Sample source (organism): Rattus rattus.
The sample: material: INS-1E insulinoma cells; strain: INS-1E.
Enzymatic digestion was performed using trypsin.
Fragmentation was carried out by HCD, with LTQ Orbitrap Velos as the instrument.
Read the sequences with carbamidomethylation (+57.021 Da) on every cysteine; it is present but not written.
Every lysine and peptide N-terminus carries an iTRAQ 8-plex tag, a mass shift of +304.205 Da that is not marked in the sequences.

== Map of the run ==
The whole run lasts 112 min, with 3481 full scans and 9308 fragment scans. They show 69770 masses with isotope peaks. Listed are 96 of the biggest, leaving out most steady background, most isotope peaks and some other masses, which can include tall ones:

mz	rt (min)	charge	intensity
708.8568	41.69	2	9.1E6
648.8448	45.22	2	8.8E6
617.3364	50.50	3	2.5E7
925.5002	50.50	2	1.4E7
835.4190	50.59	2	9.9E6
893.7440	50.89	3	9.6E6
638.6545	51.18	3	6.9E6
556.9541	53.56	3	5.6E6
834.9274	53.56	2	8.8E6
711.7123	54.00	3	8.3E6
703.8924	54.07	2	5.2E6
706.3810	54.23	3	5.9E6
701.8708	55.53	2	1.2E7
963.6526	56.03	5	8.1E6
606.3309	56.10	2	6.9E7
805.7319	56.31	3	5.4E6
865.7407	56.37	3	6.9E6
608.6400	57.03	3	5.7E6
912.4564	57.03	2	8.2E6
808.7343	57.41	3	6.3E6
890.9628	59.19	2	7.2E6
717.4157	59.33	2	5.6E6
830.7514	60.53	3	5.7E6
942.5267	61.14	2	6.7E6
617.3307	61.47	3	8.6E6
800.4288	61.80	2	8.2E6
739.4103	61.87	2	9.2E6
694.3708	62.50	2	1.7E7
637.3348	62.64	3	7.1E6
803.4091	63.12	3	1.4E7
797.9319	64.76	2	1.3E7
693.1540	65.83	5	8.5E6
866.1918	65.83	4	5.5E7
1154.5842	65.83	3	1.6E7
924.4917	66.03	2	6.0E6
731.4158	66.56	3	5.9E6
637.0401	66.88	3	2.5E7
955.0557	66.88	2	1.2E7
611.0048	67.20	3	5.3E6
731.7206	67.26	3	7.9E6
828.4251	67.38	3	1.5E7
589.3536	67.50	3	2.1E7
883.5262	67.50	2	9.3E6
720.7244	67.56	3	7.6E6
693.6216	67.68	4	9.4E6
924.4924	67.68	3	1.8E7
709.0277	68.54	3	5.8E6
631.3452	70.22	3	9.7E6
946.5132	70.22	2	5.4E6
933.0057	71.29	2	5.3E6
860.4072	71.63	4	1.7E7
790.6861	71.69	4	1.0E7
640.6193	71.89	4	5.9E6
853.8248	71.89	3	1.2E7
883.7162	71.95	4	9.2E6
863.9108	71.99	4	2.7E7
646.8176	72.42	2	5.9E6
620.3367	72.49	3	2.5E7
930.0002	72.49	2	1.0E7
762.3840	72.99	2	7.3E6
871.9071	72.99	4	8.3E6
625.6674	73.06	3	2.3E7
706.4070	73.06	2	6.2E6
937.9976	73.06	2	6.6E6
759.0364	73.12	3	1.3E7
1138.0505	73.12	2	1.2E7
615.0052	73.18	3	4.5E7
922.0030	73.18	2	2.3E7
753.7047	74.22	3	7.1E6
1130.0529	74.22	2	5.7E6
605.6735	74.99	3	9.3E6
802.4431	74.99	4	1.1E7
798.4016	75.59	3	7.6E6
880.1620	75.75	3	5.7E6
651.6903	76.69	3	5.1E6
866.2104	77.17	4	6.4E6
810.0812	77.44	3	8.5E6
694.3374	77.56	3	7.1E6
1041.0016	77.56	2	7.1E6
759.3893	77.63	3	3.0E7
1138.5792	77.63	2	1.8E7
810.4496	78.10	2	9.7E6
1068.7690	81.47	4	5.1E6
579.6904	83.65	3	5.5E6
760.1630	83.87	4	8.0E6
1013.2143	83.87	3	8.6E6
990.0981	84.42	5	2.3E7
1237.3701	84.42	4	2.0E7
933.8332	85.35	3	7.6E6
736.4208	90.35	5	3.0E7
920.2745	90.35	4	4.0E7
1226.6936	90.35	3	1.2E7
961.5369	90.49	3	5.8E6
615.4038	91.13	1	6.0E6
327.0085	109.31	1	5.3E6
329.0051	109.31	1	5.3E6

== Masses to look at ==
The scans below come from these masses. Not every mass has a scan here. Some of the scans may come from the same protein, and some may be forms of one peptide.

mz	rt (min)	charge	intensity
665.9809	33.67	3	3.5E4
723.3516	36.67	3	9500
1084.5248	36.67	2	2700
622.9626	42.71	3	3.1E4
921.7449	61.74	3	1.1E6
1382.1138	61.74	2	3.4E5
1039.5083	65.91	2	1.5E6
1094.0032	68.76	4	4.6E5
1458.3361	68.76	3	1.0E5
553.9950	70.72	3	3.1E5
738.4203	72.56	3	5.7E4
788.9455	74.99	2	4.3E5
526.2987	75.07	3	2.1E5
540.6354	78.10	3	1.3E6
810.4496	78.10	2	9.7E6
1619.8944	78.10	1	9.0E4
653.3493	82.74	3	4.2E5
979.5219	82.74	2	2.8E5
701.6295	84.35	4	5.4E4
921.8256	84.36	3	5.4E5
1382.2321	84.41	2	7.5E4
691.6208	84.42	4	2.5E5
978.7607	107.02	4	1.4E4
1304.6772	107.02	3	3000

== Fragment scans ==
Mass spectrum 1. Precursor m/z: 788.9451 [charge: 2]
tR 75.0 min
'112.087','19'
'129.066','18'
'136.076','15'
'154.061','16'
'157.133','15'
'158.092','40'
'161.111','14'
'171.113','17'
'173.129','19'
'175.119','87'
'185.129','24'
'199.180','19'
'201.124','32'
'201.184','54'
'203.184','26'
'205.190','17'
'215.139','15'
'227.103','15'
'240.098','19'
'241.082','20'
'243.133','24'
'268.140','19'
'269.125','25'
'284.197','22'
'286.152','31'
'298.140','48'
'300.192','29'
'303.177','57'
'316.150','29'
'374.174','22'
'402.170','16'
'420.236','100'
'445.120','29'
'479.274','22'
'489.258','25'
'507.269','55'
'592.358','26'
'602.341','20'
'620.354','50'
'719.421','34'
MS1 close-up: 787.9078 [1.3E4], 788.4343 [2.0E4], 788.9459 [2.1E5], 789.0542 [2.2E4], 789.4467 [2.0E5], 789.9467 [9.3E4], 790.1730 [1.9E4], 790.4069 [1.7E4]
Best hit: DSLVALLEEQR (confidence 0.99)
Protein: F-actin monooxygenase (Mical3, A0A8I6A4K7, Rattus norvegicus)
Annotation: y1 at 175.119 | y2 at 303.177 | y8²⁺ at 479.274 | b1 at 420.236 | b2 at 507.269 | b3 at 620.354 | b4 at 719.421 | y1-NH3 at 158.092 | y2-NH3 at 286.152 | b2-H2O at 489.258 | b3-H2O at 602.341 | a3 at 592.358 | int AL-CO at 157.133 | int VA at 171.113 | int SL-CO at 173.129 | int AL at 185.129 | int SL at 201.124 | int LE-CO at 215.139 | int LE at 243.133 | int LVA at 284.197 | int SLV at 300.192 | Imm-R-NH3 at 112.087

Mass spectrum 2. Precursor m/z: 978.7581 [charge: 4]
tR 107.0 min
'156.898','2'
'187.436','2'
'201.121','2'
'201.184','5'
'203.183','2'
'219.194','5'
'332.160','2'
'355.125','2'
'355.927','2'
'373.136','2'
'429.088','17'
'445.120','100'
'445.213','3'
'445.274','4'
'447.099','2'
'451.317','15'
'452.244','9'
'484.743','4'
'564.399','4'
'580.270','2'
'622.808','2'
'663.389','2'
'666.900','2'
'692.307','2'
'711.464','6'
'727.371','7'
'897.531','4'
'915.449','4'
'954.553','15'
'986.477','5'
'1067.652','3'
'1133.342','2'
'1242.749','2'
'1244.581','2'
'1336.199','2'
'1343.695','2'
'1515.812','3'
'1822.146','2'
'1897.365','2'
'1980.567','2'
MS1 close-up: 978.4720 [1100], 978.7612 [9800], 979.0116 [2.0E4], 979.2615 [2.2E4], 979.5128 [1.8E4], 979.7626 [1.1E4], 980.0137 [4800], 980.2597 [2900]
Best hit: M[Oxidation]FQSTAGSGGVQEDALM[Oxidation]AVSTLVEVLGGEFLK (confidence 0.90)
Protein: Importin subunit beta-1 (Kpnb1, P52296, Rattus norvegicus)
Annotation: y1 at 451.317 | y2 at 564.399 | y3 at 711.464 | y5 at 897.531 | y6 at 954.553 | y7 at 1067.652 | b1 at 452.244 | b3 at 727.371 | b5 at 915.449 | b6 at 986.477 | b10 at 1244.581 | int ALM[Oxidation] at 332.160 | int QED-H2O at 355.125 | int QED at 373.136

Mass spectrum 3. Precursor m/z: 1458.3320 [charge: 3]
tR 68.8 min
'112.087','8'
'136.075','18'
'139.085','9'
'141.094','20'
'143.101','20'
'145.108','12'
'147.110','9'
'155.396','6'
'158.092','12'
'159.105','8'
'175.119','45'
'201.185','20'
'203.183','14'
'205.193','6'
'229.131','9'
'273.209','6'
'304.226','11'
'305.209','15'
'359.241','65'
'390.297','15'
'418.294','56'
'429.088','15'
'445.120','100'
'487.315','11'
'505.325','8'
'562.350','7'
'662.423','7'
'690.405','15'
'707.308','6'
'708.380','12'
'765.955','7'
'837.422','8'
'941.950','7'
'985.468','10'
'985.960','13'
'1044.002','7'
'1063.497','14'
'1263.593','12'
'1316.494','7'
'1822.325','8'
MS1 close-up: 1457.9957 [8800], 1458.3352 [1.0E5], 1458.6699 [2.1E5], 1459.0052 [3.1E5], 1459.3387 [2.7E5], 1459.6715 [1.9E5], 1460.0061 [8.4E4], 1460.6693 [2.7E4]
Best hit: LSGQM[Oxidation]FSTGSGNTYAYGVM[Oxidation]DSGYRQDLSPEEAYDLAR (confidence 0.90)
Protein: Proteasome subunit beta type-8 (Psmb8, P28064, Rattus norvegicus)
Annotation: y1 at 175.119 | y3 at 359.241 | y6 at 708.380 | y9 at 1063.497 | y11 at 1263.593 | y16²⁺ at 941.950 | y17²⁺ at 985.468 | b1 at 418.294 | b2 at 505.325 | b3 at 562.350 | b4 at 690.405 | b5 at 837.422 | y1-NH3 at 158.092 | y2-NH3 at 229.131 | b2-H2O at 487.315 | a1 at 390.297 | Imm-R-NH3 at 112.087 | Imm-Y at 136.075 | tag ion at 305.209 | y17²⁺ 13C at 985.960

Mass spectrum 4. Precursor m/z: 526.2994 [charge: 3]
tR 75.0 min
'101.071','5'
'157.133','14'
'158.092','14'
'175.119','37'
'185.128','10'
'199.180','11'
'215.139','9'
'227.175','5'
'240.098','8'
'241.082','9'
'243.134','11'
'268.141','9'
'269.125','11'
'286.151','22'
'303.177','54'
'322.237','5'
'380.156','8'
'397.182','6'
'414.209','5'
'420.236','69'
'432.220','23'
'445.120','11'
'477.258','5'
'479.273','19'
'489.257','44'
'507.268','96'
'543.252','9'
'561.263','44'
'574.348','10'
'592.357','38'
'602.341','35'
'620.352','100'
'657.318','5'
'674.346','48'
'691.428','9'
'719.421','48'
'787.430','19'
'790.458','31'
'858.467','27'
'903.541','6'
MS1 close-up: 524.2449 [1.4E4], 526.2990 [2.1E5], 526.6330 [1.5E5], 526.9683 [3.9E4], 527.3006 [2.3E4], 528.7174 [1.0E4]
Same neutral mass as scan 1, in a different charge state and at about the same time. Recurring here: that scan's b1, b2, b3, b4, y1, y2 and y8²⁺.
Best hit: DSLVALLEEQR (confidence 0.99)
Protein: F-actin monooxygenase (Mical3, A0A8I6A4K7, Rattus norvegicus)
Annotation: y1 at 175.119 | y2 at 303.177 | y3 at 432.220 | y4 at 561.263 | y5 at 674.346 | y6 at 787.430 | y7 at 858.467 | y8²⁺ at 479.273 | b1 at 420.236 | b2 at 507.268 | b3 at 620.352 | b4 at 719.421 | b5 at 790.458 | b6 at 903.541 | y1-NH3 at 158.092 | y2-NH3 at 286.151 | y3-H2O at 414.209 | y4-H2O at 543.252 | y5-NH3 at 657.318 | b2-H2O at 489.257 | b3-H2O at 602.341 | a3 at 592.357 | a4 at 691.428 | int AL-CO at 157.133 | int AL at 185.128 | int LL-CO at 199.180 | int LE-CO at 215.139 | int LL at 227.175 | int LE at 243.134 | Imm-Q at 101.071

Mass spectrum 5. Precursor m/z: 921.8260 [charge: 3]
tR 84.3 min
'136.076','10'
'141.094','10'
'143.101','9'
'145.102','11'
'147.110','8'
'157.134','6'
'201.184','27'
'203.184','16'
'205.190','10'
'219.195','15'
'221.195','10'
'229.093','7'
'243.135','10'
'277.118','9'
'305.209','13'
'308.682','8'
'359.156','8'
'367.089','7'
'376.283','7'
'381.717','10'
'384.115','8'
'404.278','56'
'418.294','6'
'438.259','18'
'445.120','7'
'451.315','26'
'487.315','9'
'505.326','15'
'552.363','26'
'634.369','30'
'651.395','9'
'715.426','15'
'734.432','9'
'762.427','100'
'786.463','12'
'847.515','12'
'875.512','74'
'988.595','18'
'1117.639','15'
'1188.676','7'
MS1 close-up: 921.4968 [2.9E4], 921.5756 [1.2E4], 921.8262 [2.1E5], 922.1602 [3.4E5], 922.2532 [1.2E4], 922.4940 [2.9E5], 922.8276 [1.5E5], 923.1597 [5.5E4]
Best hit: VTEQLIEAINNGDFEAYTK (confidence 0.99)
Protein: Calcium/calmodulin-dependent protein kinase type II subunit delta (Camk2d, P15791, Rattus norvegicus)
Annotation: y1 at 451.315 | y2 at 552.363 | y3 at 715.426 | y4 at 786.463 | b1 at 404.278 | b2 at 505.326 | b3 at 634.369 | b4 at 762.427 | b5 at 875.512 | b6 at 988.595 | b7 at 1117.639 | b8 at 1188.676 | b2-H2O at 487.315 | a1 at 376.283 | a4 at 734.432 | a5 at 847.515 | int NN at 229.093 | int IE at 243.135 | int FE at 277.118 | int TEQ at 359.156 | Imm-Y at 136.076 | tag ion at 305.209

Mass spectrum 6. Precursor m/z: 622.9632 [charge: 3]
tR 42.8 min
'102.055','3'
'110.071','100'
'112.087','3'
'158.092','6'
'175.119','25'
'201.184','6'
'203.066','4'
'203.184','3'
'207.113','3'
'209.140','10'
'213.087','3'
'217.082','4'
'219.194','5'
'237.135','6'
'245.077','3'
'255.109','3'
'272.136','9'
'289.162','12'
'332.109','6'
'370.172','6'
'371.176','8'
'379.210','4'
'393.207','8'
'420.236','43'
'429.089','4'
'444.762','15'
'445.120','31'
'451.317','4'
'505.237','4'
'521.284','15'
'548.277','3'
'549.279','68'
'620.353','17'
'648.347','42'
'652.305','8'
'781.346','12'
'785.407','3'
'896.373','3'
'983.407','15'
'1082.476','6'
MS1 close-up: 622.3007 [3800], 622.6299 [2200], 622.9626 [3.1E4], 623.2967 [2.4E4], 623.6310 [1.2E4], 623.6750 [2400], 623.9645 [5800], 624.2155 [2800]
Best hit: DEVHVSDEFSENR (confidence 0.99)
Protein: Reticulon-4 (Rtn4, Q9JK11, Rattus norvegicus)
Annotation: y1 at 175.119 | y2 at 289.162 | y4 at 505.237 | y5 at 652.305 | y6 at 781.346 | y7 at 896.373 | y8 at 983.407 | y9 at 1082.476 | b1 at 420.236 | b2 at 549.279 | b3 at 648.347 | b4 at 785.407 | b4²⁺ at 393.207 | y1-NH3 at 158.092 | y2-NH3 at 272.136 | a2 at 521.284 | a3 at 620.353 | int SD at 203.066 | int VH-CO at 209.140 | int SE at 217.082 | int VH at 237.135 | int DE at 245.077 | int SDE at 332.109 | Imm-E at 102.055 | Imm-H at 110.071 | Imm-R-NH3 at 112.087

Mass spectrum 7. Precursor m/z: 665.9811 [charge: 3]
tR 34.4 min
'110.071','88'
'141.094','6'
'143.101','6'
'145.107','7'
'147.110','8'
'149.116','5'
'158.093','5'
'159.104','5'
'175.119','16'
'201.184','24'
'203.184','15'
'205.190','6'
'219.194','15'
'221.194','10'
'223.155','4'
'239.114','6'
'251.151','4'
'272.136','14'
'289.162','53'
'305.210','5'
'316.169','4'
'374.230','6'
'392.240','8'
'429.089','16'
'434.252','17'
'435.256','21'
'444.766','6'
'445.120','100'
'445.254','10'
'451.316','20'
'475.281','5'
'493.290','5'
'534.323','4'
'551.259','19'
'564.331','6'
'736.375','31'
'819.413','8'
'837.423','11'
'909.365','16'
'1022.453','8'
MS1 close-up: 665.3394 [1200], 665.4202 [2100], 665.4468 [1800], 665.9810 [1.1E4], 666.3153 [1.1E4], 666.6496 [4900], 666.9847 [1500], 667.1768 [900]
Best hit: no reliable match

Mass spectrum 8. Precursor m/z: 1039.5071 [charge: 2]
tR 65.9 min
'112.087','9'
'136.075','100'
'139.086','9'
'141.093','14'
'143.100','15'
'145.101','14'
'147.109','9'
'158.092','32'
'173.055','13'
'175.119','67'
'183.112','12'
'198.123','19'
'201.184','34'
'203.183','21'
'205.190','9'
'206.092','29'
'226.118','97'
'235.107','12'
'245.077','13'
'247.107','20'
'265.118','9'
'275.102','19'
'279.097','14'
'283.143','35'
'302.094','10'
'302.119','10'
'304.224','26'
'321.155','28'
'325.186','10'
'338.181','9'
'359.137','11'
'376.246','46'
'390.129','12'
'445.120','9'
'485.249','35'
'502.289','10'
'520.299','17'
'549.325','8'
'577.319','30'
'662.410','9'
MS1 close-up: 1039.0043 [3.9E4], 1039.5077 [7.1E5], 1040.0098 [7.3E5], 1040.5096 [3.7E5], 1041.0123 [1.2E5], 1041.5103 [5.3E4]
Best hit: ASGGLPQVGDEYDFYR (confidence 0.90)
Protein: Exosome complex component 10 (Exosc10, D4A1X2, Rattus norvegicus)
Annotation: y1 at 175.119 | y2 at 338.181 | y3 at 485.249 | b1 at 376.246 | b3 at 520.299 | b4 at 577.319 | y1-NH3 at 158.092 | y2-NH3 at 321.155 | b3-H2O at 502.289 | a4 at 549.325 | int GD at 173.055 | int PQ-CO at 198.123 | int PQ at 226.118 | int DE at 245.077 | int YD at 279.097 | int GDE at 302.094 | int PQV at 325.186 | Imm-R-NH3 at 112.087 | Imm-Y at 136.075

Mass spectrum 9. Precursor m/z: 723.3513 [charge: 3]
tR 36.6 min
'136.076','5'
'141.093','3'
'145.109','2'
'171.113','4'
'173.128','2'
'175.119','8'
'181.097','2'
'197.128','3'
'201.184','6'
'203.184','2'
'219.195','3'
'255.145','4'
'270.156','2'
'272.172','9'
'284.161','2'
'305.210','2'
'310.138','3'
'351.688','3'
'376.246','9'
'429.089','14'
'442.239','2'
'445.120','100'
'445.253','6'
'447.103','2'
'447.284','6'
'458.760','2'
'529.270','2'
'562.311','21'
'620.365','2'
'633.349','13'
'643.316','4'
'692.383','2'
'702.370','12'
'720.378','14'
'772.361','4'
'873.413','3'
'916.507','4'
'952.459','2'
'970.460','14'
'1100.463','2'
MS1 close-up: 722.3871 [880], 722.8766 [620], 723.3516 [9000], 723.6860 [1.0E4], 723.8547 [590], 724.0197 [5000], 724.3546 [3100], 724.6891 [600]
Best hit: AADASLTAEPTENSSM[Oxidation]PR (confidence 0.90)
Protein: Tonsoku-like protein (Tonsl, D4A615, Rattus norvegicus)
Annotation: y1 at 175.119 | y2 at 272.172 | b1 at 376.246 | b2 at 447.284 | b3 at 562.311 | b4 at 633.349 | b5 at 720.378 | y2-NH3 at 255.145 | y4-CH4SO at 442.239 | y5-CH4SO at 529.270 | y6-CH4SO at 643.316 | y7-CH4SO at 772.361 | y8-CH4SO at 873.413 | y9-CH4SO at 970.460 | b5-H2O at 702.370 | b7-H2O at 916.507 | a5 at 692.383 | tag ion at 305.210

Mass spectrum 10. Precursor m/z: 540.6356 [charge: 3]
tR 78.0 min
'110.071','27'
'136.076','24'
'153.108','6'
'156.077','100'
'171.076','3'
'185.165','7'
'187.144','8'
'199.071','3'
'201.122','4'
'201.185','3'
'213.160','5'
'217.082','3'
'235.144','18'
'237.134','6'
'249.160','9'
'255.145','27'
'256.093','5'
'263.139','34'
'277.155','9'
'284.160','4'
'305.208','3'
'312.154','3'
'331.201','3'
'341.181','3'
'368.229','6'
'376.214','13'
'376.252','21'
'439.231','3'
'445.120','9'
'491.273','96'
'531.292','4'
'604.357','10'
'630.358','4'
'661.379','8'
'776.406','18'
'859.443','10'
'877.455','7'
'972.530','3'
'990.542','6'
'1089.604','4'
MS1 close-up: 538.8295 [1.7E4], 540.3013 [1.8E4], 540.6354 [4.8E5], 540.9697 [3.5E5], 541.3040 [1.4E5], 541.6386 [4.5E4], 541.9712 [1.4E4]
Best hit: ADIGDTIVYLVH (confidence 0.99)
Protein: Leucine--tRNA ligase, cytoplasmic (Lars1, Q5PPJ6, Rattus norvegicus)
Annotation: y1 at 156.077 | y2 at 255.145 | y3 at 368.229 | y4 at 531.292 | y5 at 630.358 | b1 at 376.252 | b2 at 491.273 | b3 at 604.357 | b4 at 661.379 | b5 at 776.406 | b6 at 877.455 | b7 at 990.542 | b8 at 1089.604 | y2-H2O at 237.134 | b6-H2O at 859.443 | b7-H2O at 972.530 | int IV-CO at 185.165 | int DT-H2O at 199.071 | int IV at 213.160 | int DT at 217.082 | int VY-CO at 235.144 | int YL-CO at 249.160 | int VY at 263.139 | int YL at 277.155 | Imm-H at 110.071 | Imm-Y at 136.076 | tag ion at 305.208

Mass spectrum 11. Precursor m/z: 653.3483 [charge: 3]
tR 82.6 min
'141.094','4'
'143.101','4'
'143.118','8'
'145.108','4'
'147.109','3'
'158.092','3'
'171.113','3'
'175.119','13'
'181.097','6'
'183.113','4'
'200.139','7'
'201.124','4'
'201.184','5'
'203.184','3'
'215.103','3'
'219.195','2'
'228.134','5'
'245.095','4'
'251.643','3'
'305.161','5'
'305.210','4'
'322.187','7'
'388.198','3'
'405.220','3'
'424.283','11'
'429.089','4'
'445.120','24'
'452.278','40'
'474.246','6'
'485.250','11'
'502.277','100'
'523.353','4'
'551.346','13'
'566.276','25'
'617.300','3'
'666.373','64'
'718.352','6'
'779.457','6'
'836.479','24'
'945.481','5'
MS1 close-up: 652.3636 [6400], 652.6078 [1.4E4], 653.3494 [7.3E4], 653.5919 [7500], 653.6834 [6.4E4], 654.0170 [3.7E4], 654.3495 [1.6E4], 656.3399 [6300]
Best hit: FVDIGINLTDPM[Oxidation]FR (confidence 0.99)
Protein: Deoxyribonuclease TATDN1 (Tatdn1, A0A8I6AHP3, Rattus norvegicus)
Annotation: y1 at 175.119 | y2 at 322.187 | y4 at 566.276 | b1 at 452.278 | b2 at 551.346 | b3 at 666.373 | b4 at 779.457 | b5 at 836.479 | y1-NH3 at 158.092 | y2-NH3 at 305.161 | y3-CH4SO at 405.220 | y4-CH4SO at 502.277 | y5-CH4SO at 617.300 | y6-CH4SO at 718.352 | y8-CH4SO at 945.481 | a1 at 424.283 | a2 at 523.353 | int IG-CO at 143.118 | int IG at 171.113 | int IN-CO at 200.139 | int VD at 215.103 | int IN at 228.134 | int PM[Oxidation] at 245.095 | tag ion at 305.210

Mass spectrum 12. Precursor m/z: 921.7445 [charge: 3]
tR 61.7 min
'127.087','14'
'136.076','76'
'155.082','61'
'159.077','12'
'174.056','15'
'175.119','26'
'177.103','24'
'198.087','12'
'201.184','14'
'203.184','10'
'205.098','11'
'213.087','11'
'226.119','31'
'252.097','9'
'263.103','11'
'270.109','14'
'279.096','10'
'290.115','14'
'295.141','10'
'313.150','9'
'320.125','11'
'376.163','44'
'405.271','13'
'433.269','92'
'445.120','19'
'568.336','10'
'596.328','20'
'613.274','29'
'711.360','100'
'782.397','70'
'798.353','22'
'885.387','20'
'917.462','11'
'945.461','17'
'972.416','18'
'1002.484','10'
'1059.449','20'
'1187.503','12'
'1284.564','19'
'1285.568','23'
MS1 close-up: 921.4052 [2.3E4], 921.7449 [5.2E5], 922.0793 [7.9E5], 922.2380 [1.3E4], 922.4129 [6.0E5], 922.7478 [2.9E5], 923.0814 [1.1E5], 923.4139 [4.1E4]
Best hit: QYDAYGSAGFDPGASSSGQGYW[Dioxidation]R (confidence 0.90)
Protein: DnaJ homolog subfamily A member 3, mitochondrial (Dnaja3, A6K4R9, Rattus norvegicus)
Annotation: y1 at 175.119 | y4 at 613.274 | y6 at 798.353 | y7 at 885.387 | y8 at 972.416 | y9 at 1059.449 | y11 at 1187.503 | y12 at 1284.564 | b1 at 433.269 | b2 at 596.328 | b3 at 711.360 | b4 at 782.397 | b5 at 945.461 | b6 at 1002.484 | y2-NH3 at 376.163 | a1 at 405.271 | a2 at 568.336 | a5 at 917.462 | int PG-CO at 127.087 | int PG at 155.082 | int SA at 159.077 | int GF-CO at 177.103 | int GF at 205.098 | int DP at 213.087 | int PGA at 226.119 | int FD at 263.103 | int DPG at 270.109 | int YD at 279.096 | int PGAS at 313.150 | int GFD at 320.125 | Imm-Y at 136.076 | y12 13C at 1285.568

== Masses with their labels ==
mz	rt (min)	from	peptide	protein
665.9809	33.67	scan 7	unlabelled	-
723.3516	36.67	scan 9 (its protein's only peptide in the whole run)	AADASLTAEPTENSSM[Oxidation]PR	Tonsl (rests on one peptide)
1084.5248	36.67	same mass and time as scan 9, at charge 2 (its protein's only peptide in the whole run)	AADASLTAEPTENSSM[Oxidation]PR	Tonsl (rests on one peptide)
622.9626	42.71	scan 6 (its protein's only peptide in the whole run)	DEVHVSDEFSENR	Rtn4 (rests on one peptide)
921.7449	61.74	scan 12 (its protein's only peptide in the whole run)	QYDAYGSAGFDPGASSSGQGYW[Dioxidation]R	Dnaja3 (rests on one peptide)
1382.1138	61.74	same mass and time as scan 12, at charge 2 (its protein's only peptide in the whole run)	QYDAYGSAGFDPGASSSGQGYW[Dioxidation]R	Dnaja3 (rests on one peptide)
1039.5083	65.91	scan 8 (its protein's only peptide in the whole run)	ASGGLPQVGDEYDFYR	Exosc10 (rests on one peptide)
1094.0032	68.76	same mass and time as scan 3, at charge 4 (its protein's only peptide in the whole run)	LSGQM[Oxidation]FSTGSGNTYAYGVM[Oxidation]DSGYRQDLSPEEAYDLAR	Psmb8 (rests on one peptide)
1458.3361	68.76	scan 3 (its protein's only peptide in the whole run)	LSGQM[Oxidation]FSTGSGNTYAYGVM[Oxidation]DSGYRQDLSPEEAYDLAR	Psmb8 (rests on one peptide)
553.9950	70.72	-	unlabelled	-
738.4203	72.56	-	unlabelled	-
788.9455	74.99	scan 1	DSLVALLEEQR	Mical3
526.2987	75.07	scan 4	DSLVALLEEQR	Mical3
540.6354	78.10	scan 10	ADIGDTIVYLVH	Lars1
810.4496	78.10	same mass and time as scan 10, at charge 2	ADIGDTIVYLVH	Lars1
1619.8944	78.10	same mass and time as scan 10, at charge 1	ADIGDTIVYLVH	Lars1
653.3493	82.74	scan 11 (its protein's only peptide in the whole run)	FVDIGINLTDPM[Oxidation]FR	Tatdn1 (rests on one peptide)
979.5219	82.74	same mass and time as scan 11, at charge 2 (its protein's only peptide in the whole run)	FVDIGINLTDPM[Oxidation]FR	Tatdn1 (rests on one peptide)
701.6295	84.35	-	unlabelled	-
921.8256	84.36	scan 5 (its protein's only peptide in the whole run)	VTEQLIEAINNGDFEAYTK	Camk2d (rests on one peptide)
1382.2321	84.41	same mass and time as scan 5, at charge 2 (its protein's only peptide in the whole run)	VTEQLIEAINNGDFEAYTK	Camk2d (rests on one peptide)
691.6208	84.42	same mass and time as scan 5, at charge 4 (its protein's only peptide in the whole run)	VTEQLIEAINNGDFEAYTK	Camk2d (rests on one peptide)
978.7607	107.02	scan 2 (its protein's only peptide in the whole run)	M[Oxidation]FQSTAGSGGVQEDALM[Oxidation]AVSTLVEVLGGEFLK	Kpnb1 (rests on one peptide)
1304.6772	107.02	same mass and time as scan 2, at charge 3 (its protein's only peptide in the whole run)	M[Oxidation]FQSTAGSGGVQEDALM[Oxidation]AVSTLVEVLGGEFLK	Kpnb1 (rests on one peptide)